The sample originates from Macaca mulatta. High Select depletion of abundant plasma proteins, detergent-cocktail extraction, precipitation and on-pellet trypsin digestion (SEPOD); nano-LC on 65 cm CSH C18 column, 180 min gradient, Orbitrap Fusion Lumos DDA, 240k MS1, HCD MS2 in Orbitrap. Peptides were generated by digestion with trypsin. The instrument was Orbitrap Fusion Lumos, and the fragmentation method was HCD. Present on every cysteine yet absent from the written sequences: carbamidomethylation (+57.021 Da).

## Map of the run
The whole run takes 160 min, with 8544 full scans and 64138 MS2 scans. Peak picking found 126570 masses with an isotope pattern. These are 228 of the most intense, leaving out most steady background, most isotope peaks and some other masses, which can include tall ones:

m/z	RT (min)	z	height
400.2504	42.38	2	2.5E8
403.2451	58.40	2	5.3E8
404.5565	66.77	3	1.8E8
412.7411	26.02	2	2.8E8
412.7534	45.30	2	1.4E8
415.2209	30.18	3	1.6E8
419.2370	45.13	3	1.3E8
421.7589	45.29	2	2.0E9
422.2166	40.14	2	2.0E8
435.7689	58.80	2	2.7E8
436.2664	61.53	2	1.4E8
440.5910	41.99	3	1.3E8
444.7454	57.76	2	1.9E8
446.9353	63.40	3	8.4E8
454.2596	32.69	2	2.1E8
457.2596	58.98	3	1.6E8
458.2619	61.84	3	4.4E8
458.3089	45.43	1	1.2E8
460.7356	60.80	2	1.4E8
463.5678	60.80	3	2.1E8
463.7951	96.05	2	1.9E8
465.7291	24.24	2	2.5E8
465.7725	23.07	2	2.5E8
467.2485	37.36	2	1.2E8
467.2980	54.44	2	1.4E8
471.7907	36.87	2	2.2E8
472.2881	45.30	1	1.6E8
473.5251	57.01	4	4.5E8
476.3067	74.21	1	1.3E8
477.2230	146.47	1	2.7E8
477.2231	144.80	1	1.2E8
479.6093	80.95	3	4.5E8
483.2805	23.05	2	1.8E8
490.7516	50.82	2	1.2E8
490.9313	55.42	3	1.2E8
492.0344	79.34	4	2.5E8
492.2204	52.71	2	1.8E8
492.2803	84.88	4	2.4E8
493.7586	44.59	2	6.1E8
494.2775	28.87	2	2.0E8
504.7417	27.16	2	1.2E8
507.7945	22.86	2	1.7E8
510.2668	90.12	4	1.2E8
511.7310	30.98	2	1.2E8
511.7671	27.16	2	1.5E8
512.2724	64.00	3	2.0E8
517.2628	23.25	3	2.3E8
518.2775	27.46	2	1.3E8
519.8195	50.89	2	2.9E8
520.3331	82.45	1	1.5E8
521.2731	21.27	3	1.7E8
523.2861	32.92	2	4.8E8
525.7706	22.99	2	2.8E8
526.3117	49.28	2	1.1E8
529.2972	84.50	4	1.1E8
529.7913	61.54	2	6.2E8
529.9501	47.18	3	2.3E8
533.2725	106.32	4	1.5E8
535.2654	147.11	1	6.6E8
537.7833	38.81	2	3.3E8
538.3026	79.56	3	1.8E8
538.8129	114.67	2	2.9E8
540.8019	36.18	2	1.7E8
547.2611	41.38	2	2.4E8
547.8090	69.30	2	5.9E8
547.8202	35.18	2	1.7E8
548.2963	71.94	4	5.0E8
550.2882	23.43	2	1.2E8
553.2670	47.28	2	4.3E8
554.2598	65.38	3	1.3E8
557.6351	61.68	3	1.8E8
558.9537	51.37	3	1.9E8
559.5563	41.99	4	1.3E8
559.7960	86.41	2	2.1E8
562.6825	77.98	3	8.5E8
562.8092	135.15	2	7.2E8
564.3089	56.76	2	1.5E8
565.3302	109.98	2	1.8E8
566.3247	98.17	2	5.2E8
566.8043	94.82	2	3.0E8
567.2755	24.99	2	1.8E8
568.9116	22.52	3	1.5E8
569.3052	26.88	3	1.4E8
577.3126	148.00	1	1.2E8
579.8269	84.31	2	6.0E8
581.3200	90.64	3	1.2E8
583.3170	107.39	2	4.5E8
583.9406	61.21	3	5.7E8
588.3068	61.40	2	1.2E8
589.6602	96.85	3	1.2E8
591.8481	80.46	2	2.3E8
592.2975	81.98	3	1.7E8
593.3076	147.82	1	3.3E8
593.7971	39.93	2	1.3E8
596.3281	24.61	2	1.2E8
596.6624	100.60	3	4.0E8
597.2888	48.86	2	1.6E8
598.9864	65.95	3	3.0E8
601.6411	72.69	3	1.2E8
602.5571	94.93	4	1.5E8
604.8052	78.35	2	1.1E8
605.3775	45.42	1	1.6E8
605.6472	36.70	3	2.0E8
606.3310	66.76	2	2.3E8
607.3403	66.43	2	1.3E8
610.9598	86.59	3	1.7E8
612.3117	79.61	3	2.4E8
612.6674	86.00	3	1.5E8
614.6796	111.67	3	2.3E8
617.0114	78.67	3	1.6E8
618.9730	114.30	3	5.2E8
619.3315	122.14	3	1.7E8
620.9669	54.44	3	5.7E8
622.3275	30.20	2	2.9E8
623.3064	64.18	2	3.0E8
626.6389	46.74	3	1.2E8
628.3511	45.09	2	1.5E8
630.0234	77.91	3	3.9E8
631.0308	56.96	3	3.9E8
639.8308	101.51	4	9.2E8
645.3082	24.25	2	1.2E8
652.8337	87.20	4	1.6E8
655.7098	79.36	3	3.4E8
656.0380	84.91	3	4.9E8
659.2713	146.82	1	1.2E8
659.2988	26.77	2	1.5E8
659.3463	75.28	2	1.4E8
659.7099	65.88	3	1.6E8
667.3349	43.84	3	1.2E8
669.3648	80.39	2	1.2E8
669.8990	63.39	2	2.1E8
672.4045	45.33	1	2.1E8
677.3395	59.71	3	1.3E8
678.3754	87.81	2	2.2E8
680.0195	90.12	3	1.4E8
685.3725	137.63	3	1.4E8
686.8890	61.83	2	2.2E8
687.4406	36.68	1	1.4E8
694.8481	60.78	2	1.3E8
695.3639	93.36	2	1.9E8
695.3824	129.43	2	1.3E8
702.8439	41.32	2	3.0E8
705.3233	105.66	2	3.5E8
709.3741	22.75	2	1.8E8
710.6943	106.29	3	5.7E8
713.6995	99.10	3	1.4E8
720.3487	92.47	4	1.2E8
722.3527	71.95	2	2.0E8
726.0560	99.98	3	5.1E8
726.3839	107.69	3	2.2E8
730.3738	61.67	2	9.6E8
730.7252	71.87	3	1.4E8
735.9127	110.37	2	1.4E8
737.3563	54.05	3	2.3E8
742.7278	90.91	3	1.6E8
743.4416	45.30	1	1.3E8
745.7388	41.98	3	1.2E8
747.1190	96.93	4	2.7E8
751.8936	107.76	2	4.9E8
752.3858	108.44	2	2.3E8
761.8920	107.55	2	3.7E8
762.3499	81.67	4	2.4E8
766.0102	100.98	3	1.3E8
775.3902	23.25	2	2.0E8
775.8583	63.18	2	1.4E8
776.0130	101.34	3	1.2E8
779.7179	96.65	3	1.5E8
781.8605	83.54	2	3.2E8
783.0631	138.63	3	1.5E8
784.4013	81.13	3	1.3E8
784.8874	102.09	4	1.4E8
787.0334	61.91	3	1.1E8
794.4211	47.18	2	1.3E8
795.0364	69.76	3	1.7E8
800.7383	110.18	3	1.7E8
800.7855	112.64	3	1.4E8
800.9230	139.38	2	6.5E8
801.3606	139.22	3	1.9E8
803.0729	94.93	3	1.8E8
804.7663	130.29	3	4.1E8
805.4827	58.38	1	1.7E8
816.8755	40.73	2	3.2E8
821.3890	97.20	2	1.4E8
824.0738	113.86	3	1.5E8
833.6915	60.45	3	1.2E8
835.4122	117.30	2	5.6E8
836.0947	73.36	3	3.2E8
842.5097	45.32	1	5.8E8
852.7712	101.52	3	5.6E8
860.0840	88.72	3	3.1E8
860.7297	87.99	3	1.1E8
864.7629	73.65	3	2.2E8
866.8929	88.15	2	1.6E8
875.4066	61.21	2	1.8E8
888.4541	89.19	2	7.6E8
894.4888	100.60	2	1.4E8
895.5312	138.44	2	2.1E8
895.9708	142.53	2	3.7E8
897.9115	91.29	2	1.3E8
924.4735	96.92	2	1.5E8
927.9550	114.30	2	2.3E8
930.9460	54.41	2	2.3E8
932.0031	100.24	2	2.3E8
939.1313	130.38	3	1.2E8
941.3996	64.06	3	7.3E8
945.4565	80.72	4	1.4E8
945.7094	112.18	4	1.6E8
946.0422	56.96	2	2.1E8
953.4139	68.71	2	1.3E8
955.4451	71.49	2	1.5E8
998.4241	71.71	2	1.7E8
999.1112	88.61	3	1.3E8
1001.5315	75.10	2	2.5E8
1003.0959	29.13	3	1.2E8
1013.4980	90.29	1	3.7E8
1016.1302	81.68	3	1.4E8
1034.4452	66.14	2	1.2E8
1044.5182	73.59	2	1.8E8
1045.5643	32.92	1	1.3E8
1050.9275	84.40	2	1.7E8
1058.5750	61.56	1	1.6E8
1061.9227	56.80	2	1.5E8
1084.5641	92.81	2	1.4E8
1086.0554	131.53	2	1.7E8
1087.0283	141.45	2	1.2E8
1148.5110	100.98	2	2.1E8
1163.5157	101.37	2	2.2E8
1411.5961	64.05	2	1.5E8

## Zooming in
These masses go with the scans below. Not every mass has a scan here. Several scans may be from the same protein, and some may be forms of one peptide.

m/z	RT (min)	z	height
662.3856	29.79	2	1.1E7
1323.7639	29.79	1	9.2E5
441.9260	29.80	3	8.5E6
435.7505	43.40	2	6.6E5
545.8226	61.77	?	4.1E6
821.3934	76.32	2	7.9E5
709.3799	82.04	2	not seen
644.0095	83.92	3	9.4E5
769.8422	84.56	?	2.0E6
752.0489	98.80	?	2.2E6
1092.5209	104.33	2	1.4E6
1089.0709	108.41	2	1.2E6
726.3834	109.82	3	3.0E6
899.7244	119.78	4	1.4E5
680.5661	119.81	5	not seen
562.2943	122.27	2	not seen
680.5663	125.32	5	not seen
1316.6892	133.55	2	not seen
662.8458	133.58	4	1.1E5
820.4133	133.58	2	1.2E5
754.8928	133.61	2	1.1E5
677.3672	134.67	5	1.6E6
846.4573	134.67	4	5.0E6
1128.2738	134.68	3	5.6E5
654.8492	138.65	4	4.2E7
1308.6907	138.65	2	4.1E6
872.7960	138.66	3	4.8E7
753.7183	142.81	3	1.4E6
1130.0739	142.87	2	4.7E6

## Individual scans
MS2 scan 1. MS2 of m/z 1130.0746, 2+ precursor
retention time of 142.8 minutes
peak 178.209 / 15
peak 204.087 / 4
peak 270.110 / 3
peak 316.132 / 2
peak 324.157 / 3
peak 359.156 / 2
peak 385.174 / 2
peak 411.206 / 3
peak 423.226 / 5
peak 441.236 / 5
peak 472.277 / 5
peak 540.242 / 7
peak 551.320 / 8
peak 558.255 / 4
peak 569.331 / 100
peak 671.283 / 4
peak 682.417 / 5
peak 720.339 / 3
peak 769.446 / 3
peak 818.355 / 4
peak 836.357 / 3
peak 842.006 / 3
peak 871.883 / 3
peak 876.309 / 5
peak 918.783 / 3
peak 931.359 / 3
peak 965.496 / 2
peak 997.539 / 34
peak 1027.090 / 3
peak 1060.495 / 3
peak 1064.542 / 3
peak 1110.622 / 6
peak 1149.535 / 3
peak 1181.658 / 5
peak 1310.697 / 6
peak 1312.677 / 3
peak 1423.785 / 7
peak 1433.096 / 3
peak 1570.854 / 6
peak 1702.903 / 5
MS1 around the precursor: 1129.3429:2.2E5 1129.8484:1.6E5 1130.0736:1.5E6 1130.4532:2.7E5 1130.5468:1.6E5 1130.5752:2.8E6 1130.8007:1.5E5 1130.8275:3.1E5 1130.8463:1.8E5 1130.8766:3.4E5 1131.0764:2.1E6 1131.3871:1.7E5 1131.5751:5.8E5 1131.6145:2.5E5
Labelled peaks: {"569.33": "y5+", "997.54": "y9+", "551.32": "y5-H2O+", "540.24": "b7-H2O+", "1423.79": "y13+", "1570.85": "y14+", "1310.70": "y12+", "1110.62": "y10+", "423.23": "int. PPEV", "1181.66": "y11+", "472.28": "y4+", "682.42": "y6+", "558.26": "b7+", "818.36": "b9-H2O+", "671.28": "b8-H2O+", "769.45": "y7+", "324.16": "int. PPE", "1149.54": "b12+", "836.36": "b9+", "270.11": "b3-H2O+", "316.13": "int. PMS", "359.16": "b4+"}
Candidate: GTEAAGAMFLEAIPMSIPPEVK, 0.99
Source protein: Alpha-1-antitrypsin (SERPINA1, F6U0C8)

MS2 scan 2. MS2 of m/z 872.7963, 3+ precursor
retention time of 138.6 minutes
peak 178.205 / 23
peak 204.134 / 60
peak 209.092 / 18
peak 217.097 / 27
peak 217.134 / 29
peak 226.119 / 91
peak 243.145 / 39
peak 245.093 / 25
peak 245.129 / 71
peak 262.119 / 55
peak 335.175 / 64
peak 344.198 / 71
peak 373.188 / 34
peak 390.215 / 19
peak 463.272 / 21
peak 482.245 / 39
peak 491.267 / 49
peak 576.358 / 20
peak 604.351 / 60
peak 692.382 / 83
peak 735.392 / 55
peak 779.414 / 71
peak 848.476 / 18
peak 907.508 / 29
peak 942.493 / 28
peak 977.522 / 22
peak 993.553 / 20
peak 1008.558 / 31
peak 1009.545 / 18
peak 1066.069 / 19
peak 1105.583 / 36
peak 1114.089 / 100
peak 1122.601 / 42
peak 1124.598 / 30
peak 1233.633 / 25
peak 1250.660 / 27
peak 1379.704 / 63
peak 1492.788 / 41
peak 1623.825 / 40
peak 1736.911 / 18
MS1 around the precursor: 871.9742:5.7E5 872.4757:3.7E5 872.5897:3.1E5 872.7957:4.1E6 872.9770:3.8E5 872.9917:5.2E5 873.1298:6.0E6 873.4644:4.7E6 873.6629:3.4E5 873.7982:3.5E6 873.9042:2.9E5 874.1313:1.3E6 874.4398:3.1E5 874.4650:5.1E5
Labelled peaks: {"1114.09": "y19++", "692.38": "y6+", "344.20": "int. PFV", "245.13": "int. PF", "779.41": "y7+", "335.18": "y3+", "1379.70": "y12+", "204.13": "y2+", "604.35": "int. PFVFL", "262.12": "b2+", "735.39": "int. PFVFLM", "491.27": "int. PFVF", "1122.60": "y10+", "1492.79": "y13+", "1623.83": "y14+", "243.15": "int. NK", "482.25": "y4+", "1105.58": "y10-NH3+", "373.19": "b3-NH3+", "1008.56": "y9+", "1124.60": "b9+", "907.51": "y8+", "217.13": "int. PF-CO", "942.49": "y16++", "1250.66": "y11+", "1233.63": "y11-NH3+", "245.09": "b2-NH3+", "993.55": "b8+", "390.22": "b3+", "1736.91": "y15+"}
Candidate: FNKPFVFLMIEQNTKSPLFMGK, 0.99
Source protein: Alpha-1-antitrypsin (SERPINA1, F6U0C8)

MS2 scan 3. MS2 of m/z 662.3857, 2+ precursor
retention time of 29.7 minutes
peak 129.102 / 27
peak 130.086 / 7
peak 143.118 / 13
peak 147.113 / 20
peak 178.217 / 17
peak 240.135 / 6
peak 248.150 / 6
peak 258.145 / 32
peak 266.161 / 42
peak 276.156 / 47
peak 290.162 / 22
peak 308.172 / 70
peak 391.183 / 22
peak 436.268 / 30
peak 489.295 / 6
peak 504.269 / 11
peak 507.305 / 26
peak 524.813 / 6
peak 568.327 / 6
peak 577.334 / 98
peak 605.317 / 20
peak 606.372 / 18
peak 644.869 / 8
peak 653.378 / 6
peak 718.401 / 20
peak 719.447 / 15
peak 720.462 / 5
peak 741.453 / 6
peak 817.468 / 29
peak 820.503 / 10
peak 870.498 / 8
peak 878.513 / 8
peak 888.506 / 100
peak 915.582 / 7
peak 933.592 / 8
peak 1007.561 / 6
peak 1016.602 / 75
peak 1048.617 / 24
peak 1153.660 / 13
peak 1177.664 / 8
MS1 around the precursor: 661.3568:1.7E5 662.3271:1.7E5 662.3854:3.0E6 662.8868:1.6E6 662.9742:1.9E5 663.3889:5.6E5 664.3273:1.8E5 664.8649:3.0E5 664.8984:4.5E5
Labelled peaks: {"888.51": "y8+", "577.33": "y10++", "1016.60": "y9+", "308.17": "b3+", "276.16": "y2+", "266.16": "int. HK", "258.15": "y2-H2O+", "436.27": "b4+", "817.47": "y7+", "129.10": "y1-H2O+", "507.31": "b5+", "1048.62": "b10+", "391.18": "y3+", "290.16": "b3-H2O+", "718.40": "y6+", "147.11": "y1+", "605.32": "y5+", "606.37": "b6+", "143.12": "a2+", "1153.66": "y10+", "504.27": "y4+", "820.50": "b8+", "870.50": "y8-H2O+", "933.59": "b9+", "1177.66": "b11+", "130.09": "y1-NH3+", "915.58": "b9-H2O+", "653.38": "p-H2O++", "489.30": "b5-H2O+", "568.33": "y10-H2O++", "524.81": "b10++"}
Candidate: AVHKAVLTIDEK, 0.99
Source protein: Alpha-1-antitrypsin (SERPINA1, F6U0C8)

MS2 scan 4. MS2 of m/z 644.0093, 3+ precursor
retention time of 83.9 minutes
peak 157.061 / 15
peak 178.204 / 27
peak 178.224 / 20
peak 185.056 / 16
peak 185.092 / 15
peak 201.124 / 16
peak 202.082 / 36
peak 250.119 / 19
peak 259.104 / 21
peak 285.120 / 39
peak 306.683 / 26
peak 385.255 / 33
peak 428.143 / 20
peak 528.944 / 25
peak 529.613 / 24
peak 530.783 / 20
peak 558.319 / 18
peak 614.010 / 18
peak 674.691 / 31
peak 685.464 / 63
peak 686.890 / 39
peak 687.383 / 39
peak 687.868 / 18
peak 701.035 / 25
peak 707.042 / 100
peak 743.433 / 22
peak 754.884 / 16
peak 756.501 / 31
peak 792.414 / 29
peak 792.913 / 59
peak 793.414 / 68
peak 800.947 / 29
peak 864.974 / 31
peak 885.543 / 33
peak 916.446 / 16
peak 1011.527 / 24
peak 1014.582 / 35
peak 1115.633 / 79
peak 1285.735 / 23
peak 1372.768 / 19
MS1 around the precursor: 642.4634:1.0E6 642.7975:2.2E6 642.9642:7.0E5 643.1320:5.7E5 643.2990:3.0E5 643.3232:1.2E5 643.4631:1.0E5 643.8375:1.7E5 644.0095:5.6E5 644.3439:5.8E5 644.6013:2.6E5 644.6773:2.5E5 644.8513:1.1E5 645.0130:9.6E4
Labelled peaks: {"1115.63": "y10+", "685.46": "y6+", "686.89": "y13++", "202.08": "b2+", "1014.58": "y9+", "885.54": "y8+", "756.50": "y7+", "864.97": "y17++", "800.95": "y15++", "1285.74": "y12+", "743.43": "y14++", "259.10": "b3+", "428.14": "b5-NH3+", "1372.77": "y13+", "558.32": "y10++", "916.45": "b10+", "185.06": "b2-NH3+", "201.12": "int. LS"}
Candidate: SNGADLSGITEEAPLKLSK, 0.99
Source protein: Alpha-1-antitrypsin (SERPINA1, F6U0C8)

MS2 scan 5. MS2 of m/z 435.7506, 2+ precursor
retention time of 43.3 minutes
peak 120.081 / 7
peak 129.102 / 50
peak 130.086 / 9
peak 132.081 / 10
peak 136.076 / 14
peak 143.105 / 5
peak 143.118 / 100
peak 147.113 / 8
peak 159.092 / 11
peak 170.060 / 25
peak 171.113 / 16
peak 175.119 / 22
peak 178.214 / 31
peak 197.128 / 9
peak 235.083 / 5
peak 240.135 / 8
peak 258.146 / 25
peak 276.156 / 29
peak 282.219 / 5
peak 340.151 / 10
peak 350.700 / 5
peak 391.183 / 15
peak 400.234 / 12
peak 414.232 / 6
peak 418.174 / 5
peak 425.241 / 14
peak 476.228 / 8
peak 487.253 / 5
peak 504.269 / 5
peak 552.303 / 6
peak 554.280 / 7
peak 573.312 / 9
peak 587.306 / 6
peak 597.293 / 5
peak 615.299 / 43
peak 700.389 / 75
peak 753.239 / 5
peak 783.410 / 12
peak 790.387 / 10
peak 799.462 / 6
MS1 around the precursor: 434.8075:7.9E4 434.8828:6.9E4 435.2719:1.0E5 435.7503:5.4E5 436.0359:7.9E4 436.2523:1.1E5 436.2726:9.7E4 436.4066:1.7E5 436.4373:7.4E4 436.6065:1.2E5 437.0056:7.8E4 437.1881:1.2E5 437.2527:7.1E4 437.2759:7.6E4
Compared with scan 3, the neutral mass is about 453.27 Da lighter. Shared peaks include that scan's y1+, y2+, y3+ and y4+. Moved by the same mass, divided by the ion's charge: scan 3's y10+ to 700.39 (y6+ here), y10++ to 350.70 (y6++ here).
Labelled peaks: {"143.12": "a2+", "700.39": "y6+", "129.10": "y1-H2O+", "276.16": "y2+", "258.15": "y2-H2O+", "171.11": "b2+", "391.18": "y3+", "425.24": "int. LT(-18.01)ID", "400.23": "y7++", "130.09": "y1-NH3+", "197.13": "int. LT(-18.01)", "147.11": "y1+", "799.46": "y7+", "587.31": "y5+", "350.70": "y6++", "504.27": "y4+"}
Candidate: AVLT(-18.01)IDEK, 0.90
Source protein: Alpha-1-antitrypsin (SERPINA1, F6U0C8)

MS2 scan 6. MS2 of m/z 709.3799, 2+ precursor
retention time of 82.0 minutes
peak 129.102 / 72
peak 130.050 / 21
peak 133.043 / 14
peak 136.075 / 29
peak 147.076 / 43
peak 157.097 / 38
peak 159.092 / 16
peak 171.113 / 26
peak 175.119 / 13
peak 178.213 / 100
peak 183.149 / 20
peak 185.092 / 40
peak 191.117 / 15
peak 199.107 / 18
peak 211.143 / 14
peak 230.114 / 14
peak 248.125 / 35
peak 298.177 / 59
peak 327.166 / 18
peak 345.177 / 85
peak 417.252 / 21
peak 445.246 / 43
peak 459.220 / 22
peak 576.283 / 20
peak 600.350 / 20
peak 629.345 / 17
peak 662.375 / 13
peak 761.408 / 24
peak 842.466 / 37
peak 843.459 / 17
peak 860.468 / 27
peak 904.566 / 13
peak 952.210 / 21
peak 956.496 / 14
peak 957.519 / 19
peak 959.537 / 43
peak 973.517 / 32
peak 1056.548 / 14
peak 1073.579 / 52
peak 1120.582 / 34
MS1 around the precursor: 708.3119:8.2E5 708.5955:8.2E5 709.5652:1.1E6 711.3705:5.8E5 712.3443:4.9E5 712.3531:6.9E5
Labelled peaks: {"345.18": "y3+", "298.18": "b3+", "1073.58": "b10+", "959.54": "b9+", "147.08": "y1+", "445.25": "b4+", "185.09": "b2+", "157.10": "a2+", "842.47": "y8+", "248.13": "y2+", "1120.58": "y10+", "973.52": "y9+", "860.47": "b8+", "171.11": "int. PT-CO", "761.41": "b7+", "459.22": "y4+", "417.25": "a4+", "130.05": "y1-NH3+", "183.15": "int. PL-CO", "576.28": "b5+", "199.11": "int. PT", "327.17": "y3-H2O+", "956.50": "y9-NH3+", "1056.55": "b10-NH3+", "211.14": "int. PL", "230.11": "y2-H2O+"}
Candidate: SPLFMGKVVNPTQ, 0.99
Source protein: Alpha-1-antitrypsin (SERPINA1, F6U0C8)

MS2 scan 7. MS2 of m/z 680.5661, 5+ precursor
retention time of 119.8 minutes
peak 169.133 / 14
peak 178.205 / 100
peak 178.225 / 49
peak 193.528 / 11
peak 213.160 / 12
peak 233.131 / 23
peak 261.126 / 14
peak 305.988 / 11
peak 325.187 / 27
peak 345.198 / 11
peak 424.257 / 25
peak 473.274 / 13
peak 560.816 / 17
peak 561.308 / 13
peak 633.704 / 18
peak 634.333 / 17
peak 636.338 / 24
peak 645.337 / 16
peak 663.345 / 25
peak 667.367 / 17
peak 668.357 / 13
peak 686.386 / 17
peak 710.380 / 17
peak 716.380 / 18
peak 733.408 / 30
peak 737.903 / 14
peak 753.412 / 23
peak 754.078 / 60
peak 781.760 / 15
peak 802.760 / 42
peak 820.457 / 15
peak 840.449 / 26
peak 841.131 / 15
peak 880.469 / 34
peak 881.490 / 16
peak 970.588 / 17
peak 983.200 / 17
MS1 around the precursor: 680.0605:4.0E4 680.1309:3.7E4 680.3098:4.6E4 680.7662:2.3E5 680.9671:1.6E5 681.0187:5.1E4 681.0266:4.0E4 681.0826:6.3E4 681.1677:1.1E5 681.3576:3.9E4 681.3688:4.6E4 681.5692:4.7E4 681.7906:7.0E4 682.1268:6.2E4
Labelled peaks: {"802.76": "y21+++", "880.47": "b7+", "733.41": "b6+", "840.45": "y22+++", "716.38": "b6-NH3+", "634.33": "b5+", "686.39": "y6+", "737.90": "y13++", "473.27": "y4+"}
Candidate: FNKPFVFLMIEQNTKSPLFM(+15.99)GKVVNPTQK, 0.75; alternatively FNKPFVFLM(+15.99)IEQNTKSPLFMGKVVNPTQK, 0.10
Source protein: Alpha-1-antitrypsin (SERPINA1, F6U0C8)

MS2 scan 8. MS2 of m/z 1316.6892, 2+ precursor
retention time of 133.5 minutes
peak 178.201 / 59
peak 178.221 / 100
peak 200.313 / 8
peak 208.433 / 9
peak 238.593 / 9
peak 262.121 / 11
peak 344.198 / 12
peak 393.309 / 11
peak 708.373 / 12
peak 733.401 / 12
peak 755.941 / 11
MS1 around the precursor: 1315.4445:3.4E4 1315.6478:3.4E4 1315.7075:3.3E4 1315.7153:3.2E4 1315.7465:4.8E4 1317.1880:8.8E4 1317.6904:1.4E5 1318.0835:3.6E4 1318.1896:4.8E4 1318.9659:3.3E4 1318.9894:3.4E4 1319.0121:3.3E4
Labelled peaks: {"733.40": "b6+", "708.37": "y6+", "262.12": "b2+"}
Candidate: FNKPFVFLMIEQNTKSPLFM(+15.99)GK, 0.60
Source protein: Alpha-1-antitrypsin (SERPINA1, F6U0C8), if the peptide is right

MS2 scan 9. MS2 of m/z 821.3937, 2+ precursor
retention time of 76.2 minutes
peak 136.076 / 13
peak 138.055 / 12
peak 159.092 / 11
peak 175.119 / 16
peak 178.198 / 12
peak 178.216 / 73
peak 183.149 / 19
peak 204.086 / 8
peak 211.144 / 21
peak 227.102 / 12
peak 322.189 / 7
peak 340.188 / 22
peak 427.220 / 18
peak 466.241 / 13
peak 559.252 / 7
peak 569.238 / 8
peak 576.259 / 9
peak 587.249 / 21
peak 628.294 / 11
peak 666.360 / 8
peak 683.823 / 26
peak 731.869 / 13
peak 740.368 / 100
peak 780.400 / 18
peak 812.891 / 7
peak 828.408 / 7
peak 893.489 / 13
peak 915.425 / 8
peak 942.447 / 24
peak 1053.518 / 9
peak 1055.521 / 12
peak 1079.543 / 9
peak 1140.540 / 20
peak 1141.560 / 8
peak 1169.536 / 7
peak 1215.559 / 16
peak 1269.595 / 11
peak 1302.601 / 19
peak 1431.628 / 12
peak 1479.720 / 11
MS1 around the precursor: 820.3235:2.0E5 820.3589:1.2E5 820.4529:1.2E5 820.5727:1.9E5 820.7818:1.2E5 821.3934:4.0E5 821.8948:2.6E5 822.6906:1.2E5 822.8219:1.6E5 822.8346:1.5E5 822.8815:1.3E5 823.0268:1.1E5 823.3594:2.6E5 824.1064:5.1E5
Labelled peaks: {"942.45": "y7+", "340.19": "b3+", "1302.60": "y11+", "427.22": "b4+", "1215.56": "y10+", "175.12": "y1+", "227.10": "b2+", "322.19": "y2+", "812.89": "p-NH3++"}
Candidate: EPISVSSEQ(+0.98)M(+15.99)SKFR, 0.65
Source protein: Carbonic anhydrase (CA2, F6TQ14), if the peptide is right

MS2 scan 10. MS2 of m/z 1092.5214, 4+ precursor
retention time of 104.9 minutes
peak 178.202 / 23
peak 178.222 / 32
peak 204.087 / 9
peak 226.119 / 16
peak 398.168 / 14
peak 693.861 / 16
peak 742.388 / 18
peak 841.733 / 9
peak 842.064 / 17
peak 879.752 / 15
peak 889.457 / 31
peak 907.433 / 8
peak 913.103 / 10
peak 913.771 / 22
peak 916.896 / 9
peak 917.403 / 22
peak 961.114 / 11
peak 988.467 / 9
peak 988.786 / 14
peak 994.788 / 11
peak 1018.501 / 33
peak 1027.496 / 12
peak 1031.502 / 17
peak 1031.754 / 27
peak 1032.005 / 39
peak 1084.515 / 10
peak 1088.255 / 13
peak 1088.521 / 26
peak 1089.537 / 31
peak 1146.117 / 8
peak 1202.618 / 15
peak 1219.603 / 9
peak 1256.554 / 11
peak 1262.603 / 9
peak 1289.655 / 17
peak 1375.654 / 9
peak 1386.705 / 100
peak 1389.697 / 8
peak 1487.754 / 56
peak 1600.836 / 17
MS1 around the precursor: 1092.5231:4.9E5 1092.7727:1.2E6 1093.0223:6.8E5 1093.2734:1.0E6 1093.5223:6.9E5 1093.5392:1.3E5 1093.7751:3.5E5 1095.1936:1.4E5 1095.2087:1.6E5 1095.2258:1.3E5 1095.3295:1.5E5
Labelled peaks: no assignments
Candidate: no confident match

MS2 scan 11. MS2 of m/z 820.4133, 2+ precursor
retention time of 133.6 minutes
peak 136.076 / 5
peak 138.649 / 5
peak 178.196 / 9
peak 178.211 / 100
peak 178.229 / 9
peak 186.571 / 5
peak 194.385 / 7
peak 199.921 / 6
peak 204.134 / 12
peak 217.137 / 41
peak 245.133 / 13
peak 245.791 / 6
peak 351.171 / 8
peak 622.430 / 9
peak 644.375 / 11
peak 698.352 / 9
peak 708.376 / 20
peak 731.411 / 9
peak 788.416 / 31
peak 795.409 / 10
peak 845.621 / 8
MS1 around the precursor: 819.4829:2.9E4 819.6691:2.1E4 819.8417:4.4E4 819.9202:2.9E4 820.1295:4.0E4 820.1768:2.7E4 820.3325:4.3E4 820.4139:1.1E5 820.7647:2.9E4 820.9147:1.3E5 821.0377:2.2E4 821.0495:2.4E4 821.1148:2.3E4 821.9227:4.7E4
Labelled peaks: {"217.14": "a2+", "788.42": "p-CH4SO++", "708.38": "y6+", "245.13": "b2+", "204.13": "y2+", "644.38": "y6-CH4SO+", "795.41": "y7+", "731.41": "y7-CH4SO+", "698.35": "y12++", "351.17": "y3+"}
Candidate: MIEQNTKSPLFM(+15.99)GK, 0.90
Source protein: Alpha-1-antitrypsin (SERPINA1, F6U0C8)

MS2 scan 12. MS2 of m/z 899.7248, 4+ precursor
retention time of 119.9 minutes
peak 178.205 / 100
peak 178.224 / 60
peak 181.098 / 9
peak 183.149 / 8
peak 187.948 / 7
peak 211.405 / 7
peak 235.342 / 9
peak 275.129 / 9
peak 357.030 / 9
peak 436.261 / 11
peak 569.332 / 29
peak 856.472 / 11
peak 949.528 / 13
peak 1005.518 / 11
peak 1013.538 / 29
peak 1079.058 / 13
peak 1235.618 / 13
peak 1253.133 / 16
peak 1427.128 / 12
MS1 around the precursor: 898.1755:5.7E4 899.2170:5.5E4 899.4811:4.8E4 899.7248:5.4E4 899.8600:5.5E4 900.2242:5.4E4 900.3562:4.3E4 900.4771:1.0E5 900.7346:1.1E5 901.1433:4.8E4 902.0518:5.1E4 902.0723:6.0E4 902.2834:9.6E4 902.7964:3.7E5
Labelled peaks: {"569.33": "y5+", "1013.54": "y9+", "1079.06": "b21++", "1235.62": "b24++", "1005.52": "b20++", "436.26": "b4+"}
Candidate: AVHKAVLTIDEKGTEAAGAM(+15.99)FLEAIPM(+15.99)SIPPEVK, 0.60
Source protein: Alpha-1-antitrypsin (SERPINA1, F6U0C8), if the peptide is right

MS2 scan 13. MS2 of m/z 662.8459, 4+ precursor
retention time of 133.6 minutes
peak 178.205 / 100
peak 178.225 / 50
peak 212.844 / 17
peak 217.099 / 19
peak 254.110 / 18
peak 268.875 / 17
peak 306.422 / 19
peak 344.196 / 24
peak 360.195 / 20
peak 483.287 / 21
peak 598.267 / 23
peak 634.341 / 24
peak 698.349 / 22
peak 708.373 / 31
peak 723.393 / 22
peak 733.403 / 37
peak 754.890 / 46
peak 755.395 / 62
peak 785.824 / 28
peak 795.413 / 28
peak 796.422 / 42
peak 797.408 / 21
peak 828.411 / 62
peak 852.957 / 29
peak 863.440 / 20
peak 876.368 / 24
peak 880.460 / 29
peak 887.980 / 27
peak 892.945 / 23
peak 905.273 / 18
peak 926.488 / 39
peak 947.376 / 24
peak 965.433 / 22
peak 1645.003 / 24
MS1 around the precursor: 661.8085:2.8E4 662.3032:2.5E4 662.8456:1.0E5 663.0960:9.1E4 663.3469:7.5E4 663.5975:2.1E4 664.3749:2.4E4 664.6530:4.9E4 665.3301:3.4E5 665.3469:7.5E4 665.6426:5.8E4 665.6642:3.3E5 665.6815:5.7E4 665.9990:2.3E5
Against scan 11, the neutral mass is about 1008.54 Da heavier. The two peak together, so the shorter may have broken off the longer in the ion source. The peaks in common include that scan's y6+, y7+ and y12++.
Labelled peaks: {"755.40": "y13++ isotope", "828.41": "y14++", "754.89": "y13++", "796.42": "y20+++", "733.40": "b6+", "708.37": "y6+", "880.46": "b7+", "795.41": "y7+", "634.34": "b5+", "344.20": "int. PFV", "698.35": "y12++", "863.44": "b14++"}
Candidate: FNKPFVFLM(+15.99)IEQNTKSPLFM(+15.99)GK, 0.90
Source protein: Alpha-1-antitrypsin (SERPINA1, F6U0C8)

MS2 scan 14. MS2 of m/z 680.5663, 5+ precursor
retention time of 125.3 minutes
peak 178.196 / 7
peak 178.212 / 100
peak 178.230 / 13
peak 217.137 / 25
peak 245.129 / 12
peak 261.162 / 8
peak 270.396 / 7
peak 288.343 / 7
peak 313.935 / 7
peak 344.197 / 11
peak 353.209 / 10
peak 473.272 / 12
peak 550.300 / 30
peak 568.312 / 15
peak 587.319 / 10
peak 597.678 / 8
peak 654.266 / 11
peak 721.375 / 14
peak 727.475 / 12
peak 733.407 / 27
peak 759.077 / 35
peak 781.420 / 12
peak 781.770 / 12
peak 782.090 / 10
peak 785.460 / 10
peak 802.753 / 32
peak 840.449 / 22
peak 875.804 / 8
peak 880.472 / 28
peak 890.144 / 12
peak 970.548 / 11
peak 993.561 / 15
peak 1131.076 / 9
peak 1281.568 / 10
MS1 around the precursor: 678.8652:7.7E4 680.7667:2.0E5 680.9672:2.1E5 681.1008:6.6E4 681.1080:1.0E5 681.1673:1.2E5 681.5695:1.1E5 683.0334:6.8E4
Labelled peaks: {"759.08": "y20+++", "802.75": "y21+++", "550.30": "y10-H2O++", "880.47": "b7+", "733.41": "b6+", "840.45": "y22+++", "993.56": "b8+", "721.38": "y19+++", "245.13": "int. PF", "781.42": "y14++", "473.27": "y4+", "344.20": "int. PFV", "785.46": "y7+", "587.32": "y5+", "261.16": "int. FL"}
Candidate: FNKPFVFLMIEQNTKSPLFM(+15.99)GKVVNPTQK, 0.80; alternatively FNKPFVFLM(+15.99)IEQNTKSPLFMGKVVNPTQK, 0.05
Source protein: Alpha-1-antitrypsin (SERPINA1, F6U0C8)

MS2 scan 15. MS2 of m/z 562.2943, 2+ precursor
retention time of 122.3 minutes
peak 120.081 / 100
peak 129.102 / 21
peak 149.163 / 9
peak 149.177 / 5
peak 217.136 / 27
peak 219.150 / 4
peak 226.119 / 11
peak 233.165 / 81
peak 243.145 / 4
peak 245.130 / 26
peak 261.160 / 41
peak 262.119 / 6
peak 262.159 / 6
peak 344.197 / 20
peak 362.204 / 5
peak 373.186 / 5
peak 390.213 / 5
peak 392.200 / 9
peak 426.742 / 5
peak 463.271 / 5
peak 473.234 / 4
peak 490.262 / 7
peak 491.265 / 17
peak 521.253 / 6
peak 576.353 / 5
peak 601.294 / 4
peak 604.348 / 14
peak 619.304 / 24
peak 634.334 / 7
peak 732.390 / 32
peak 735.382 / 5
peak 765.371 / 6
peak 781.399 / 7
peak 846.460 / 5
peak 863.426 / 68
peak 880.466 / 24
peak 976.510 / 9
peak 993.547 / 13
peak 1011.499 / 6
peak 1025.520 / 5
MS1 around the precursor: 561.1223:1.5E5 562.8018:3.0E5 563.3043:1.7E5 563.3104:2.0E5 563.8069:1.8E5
Labelled peaks: {"120.08": "immonium F", "233.17": "a2+", "863.43": "y7+", "261.16": "b2+", "732.39": "y6+", "217.14": "int. LM-CO", "245.13": "int. LM", "619.30": "y5+", "129.10": "y1-H2O+", "344.20": "y3-H2O+", "976.51": "y8+", "392.20": "b3+", "490.26": "y4+", "362.20": "y3+", "601.29": "y5-H2O+", "473.23": "y4-NH3+"}
Candidate: FLMIEQNTK, 0.99
Source protein: Alpha-1-antitrypsin (SERPINA1, F6U0C8)

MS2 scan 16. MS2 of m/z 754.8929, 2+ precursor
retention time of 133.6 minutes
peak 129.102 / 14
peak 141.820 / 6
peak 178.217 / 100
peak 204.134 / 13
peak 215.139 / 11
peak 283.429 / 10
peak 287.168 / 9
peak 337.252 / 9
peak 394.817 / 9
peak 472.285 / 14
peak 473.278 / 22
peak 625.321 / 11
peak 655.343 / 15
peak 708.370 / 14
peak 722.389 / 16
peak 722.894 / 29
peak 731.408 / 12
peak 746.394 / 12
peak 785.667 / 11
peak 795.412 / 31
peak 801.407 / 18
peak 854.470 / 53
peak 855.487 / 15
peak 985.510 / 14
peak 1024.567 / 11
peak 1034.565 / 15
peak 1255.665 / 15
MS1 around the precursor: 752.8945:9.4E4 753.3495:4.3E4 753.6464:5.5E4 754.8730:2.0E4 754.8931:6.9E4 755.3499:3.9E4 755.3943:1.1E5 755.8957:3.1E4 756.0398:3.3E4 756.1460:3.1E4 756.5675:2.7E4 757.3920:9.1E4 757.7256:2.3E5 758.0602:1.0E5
Compared with scan 11, this peptide measures about 131.04 Da lighter. The two peak together, so the shorter may have broken off the longer in the ion source. Shared peaks include scan 11's y2+, y6+ and y7+.
Labelled peaks: {"795.41": "y7+", "722.89": "p-CH4SO++", "801.41": "b7+", "129.10": "y1-H2O+", "708.37": "y6+", "204.13": "y2+", "731.41": "y7-CH4SO+", "1024.57": "y9+", "625.32": "y11-NH3++", "215.14": "a2+", "287.17": "y3-CH4SO+"}
Candidate: IEQNTKSPLFM(+15.99)GK, 0.75; alternatively IEQNTKSP(+15.99)LFMGK, 0.05
Source protein: Alpha-1-antitrypsin (SERPINA1, F6U0C8)

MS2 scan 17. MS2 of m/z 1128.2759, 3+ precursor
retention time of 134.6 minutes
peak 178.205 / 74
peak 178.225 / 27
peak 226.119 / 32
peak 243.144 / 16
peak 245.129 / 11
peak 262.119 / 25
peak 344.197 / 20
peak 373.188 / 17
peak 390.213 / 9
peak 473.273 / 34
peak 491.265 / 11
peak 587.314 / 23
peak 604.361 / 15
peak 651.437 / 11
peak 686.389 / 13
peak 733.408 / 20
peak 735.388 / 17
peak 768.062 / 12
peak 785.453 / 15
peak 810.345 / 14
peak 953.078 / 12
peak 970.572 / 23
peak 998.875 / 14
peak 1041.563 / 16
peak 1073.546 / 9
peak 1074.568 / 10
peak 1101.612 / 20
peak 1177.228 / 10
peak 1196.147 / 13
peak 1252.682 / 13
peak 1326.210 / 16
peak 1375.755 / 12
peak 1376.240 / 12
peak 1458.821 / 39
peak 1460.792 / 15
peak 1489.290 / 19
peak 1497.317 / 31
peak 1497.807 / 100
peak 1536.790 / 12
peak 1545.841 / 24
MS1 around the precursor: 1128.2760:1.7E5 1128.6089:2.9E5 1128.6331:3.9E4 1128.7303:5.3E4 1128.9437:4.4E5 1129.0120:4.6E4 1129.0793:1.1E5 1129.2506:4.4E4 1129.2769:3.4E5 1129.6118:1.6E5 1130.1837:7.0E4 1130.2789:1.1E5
Compared with scan 2, this peptide measures about 766.44 Da heavier. Shared peaks include that scan's b2+ and b3+. Moved by the same mass, divided by the ion's charge: that scan's y2+ to 970.57 (y9+ here), y3+ to 1101.61 (y10+ here), y6+ to 1458.82 (y13+ here), y7+ to 1545.84 (y14+ here), y19++ to 1497.32 (y26++ here).
Labelled peaks: {"1497.81": "y26++ isotope", "1458.82": "y13+", "473.27": "y4+", "1497.32": "y26++", "262.12": "b2+", "1545.84": "y14+", "587.31": "y5+", "970.57": "y9+", "733.41": "b6+", "1101.61": "y10+", "344.20": "int. PFV", "373.19": "b3-NH3+", "735.39": "int. PFVFLM", "785.45": "y7+", "686.39": "y6+", "491.27": "int. PFVF", "390.21": "b3+"}
Candidate: FNKPFVFLMIEQNTKSPLFMGKVVNPTQK, 0.90
Source protein: Alpha-1-antitrypsin (SERPINA1, F6U0C8)

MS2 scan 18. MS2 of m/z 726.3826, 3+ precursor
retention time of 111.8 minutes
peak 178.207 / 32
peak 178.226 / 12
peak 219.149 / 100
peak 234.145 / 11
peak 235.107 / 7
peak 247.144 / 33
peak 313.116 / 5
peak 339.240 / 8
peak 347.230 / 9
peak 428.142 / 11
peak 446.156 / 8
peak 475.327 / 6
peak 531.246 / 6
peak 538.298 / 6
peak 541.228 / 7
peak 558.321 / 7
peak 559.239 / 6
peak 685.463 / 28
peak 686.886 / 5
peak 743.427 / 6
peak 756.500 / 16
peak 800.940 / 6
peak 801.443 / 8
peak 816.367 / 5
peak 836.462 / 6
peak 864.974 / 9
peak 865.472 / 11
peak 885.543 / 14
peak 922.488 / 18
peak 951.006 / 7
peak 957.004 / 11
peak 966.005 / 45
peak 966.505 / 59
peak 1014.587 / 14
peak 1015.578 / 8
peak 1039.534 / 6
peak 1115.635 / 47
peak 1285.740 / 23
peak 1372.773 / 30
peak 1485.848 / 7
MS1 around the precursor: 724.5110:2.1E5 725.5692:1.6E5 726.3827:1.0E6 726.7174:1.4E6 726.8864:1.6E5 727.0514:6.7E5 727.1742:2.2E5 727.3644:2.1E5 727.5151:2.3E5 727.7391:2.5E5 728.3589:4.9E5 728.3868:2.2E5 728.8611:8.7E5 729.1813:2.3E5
Relative to scan 4, this peptide measures about 247.12 Da heavier. The peaks in common include scan 4's y10+, y10++, y12+, y13+, y13++, y14++, y15++ and y17++.
Labelled peaks: {"219.15": "a2+", "966.51": "y19++ isotope", "1115.64": "y10+", "966.01": "y19++", "247.14": "b2+", "1372.77": "y13+", "685.46": "y6+", "1285.74": "y12+", "922.49": "y18++", "756.50": "y7+", "1014.59": "y9+", "885.54": "y8+", "957.00": "y19-H2O++", "865.47": "y17++ isotope", "234.15": "y2+", "347.23": "y3+", "864.97": "y17++", "801.44": "y15++ isotope", "339.24": "int. PLK", "235.11": "int. FS", "1485.85": "y14+", "558.32": "y10++", "475.33": "y4+", "1039.53": "y20++", "743.43": "y14++", "836.46": "y16++", "800.94": "y15++", "686.89": "y13++"}
Candidate: VFSN(+0.98)GADLSGITEEAPLKLSK, 0.98
Source protein: Alpha-1-antitrypsin (SERPINA1, F6U0C8)

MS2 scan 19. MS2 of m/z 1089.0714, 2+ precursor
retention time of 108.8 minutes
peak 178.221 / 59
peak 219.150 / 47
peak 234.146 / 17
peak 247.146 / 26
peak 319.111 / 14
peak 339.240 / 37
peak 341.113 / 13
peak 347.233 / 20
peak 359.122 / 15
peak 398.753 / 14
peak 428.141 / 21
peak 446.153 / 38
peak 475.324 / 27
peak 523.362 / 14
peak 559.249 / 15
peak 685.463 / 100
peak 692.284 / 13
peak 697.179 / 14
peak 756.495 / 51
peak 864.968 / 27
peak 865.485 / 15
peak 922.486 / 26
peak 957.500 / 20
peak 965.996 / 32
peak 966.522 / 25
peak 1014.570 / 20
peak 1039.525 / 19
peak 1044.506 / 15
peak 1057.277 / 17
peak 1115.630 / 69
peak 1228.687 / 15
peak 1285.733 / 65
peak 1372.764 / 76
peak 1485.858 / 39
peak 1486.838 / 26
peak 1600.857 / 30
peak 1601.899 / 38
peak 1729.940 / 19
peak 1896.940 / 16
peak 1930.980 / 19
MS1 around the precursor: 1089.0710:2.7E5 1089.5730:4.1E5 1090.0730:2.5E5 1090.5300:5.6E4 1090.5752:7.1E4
Same neutral mass as scan 18, in a different charge state, but 3 min earlier. Recurring here: scan 18's y10+, y12+, y13+, y14+, y17++, y18++, y19++ and y20++.
Labelled peaks: {"685.46": "y6+", "1372.76": "y13+", "1115.63": "y10+", "1285.73": "y12+", "756.50": "y7+", "219.15": "a2+", "1485.86": "y14+", "339.24": "int. PLK", "966.00": "y19++", "1600.86": "y15+", "864.97": "y17++", "475.32": "y4+", "922.49": "y18++", "247.15": "b2+", "957.50": "y19-NH3++", "347.23": "y3+", "1014.57": "y9+", "1039.53": "y20++", "1930.98": "y19+", "234.15": "y2+", "559.25": "b6-H2O+", "1044.51": "b11-H2O+", "692.28": "b7+"}
Candidate: VFSN(+0.98)GADLSGITEEAPLKLSK, 0.98
Source protein: Alpha-1-antitrypsin (SERPINA1, F6U0C8)

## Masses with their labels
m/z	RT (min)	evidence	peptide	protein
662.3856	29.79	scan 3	AVHKAVLTIDEK	SERPINA1
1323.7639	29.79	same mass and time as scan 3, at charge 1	AVHKAVLTIDEK	SERPINA1
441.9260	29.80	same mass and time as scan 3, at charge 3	AVHKAVLTIDEK	SERPINA1
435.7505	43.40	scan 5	AVLT(-18.01)IDEK	SERPINA1
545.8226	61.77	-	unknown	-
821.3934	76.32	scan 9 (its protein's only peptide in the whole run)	EPISVSSEQ(+0.98)M(+15.99)SKFR (uncertain)	CA2, if the peptide is right (rests on one peptide)
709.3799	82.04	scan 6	SPLFMGKVVNPTQ	SERPINA1
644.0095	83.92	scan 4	SNGADLSGITEEAPLKLSK	SERPINA1
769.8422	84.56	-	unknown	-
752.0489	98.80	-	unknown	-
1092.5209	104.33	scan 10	unknown	-
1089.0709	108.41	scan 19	VFSN(+0.98)GADLSGITEEAPLKLSK	SERPINA1
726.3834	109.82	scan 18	VFSN(+0.98)GADLSGITEEAPLKLSK	SERPINA1
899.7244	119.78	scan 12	AVHKAVLTIDEKGTEAAGAM(+15.99)FLEAIPM(+15.99)SIPPEVK (uncertain)	SERPINA1, if the peptide is right
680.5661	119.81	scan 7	FNKPFVFLMIEQNTKSPLFM(+15.99)GKVVNPTQK (site uncertain)	SERPINA1
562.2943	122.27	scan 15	FLMIEQNTK	SERPINA1
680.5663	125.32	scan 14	FNKPFVFLMIEQNTKSPLFM(+15.99)GKVVNPTQK (site uncertain)	SERPINA1
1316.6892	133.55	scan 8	FNKPFVFLMIEQNTKSPLFM(+15.99)GK (uncertain)	SERPINA1, if the peptide is right
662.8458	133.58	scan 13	FNKPFVFLM(+15.99)IEQNTKSPLFM(+15.99)GK	SERPINA1
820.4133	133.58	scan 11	MIEQNTKSPLFM(+15.99)GK	SERPINA1
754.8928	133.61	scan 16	IEQNTKSPLFM(+15.99)GK (site uncertain)	SERPINA1
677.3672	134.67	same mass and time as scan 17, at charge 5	FNKPFVFLMIEQNTKSPLFMGKVVNPTQK	SERPINA1
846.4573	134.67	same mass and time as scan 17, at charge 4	FNKPFVFLMIEQNTKSPLFMGKVVNPTQK	SERPINA1
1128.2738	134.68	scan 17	FNKPFVFLMIEQNTKSPLFMGKVVNPTQK	SERPINA1
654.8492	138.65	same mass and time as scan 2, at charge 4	FNKPFVFLMIEQNTKSPLFMGK	SERPINA1
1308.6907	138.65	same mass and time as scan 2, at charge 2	FNKPFVFLMIEQNTKSPLFMGK	SERPINA1
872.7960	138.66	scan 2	FNKPFVFLMIEQNTKSPLFMGK	SERPINA1
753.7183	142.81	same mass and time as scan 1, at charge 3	GTEAAGAMFLEAIPMSIPPEVK	SERPINA1
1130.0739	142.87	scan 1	GTEAAGAMFLEAIPMSIPPEVK	SERPINA1

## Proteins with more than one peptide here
- Scans 1, 2, 3, 4, 5, 6, 7, 11, 13, 14, 15, 16, 17, 18 and 19: 11 peptides of Alpha-1-antitrypsin (SERPINA1, F6U0C8). These scans cover residues 375-458 of its 458 residues. Scans 8 and 12 may belong here too.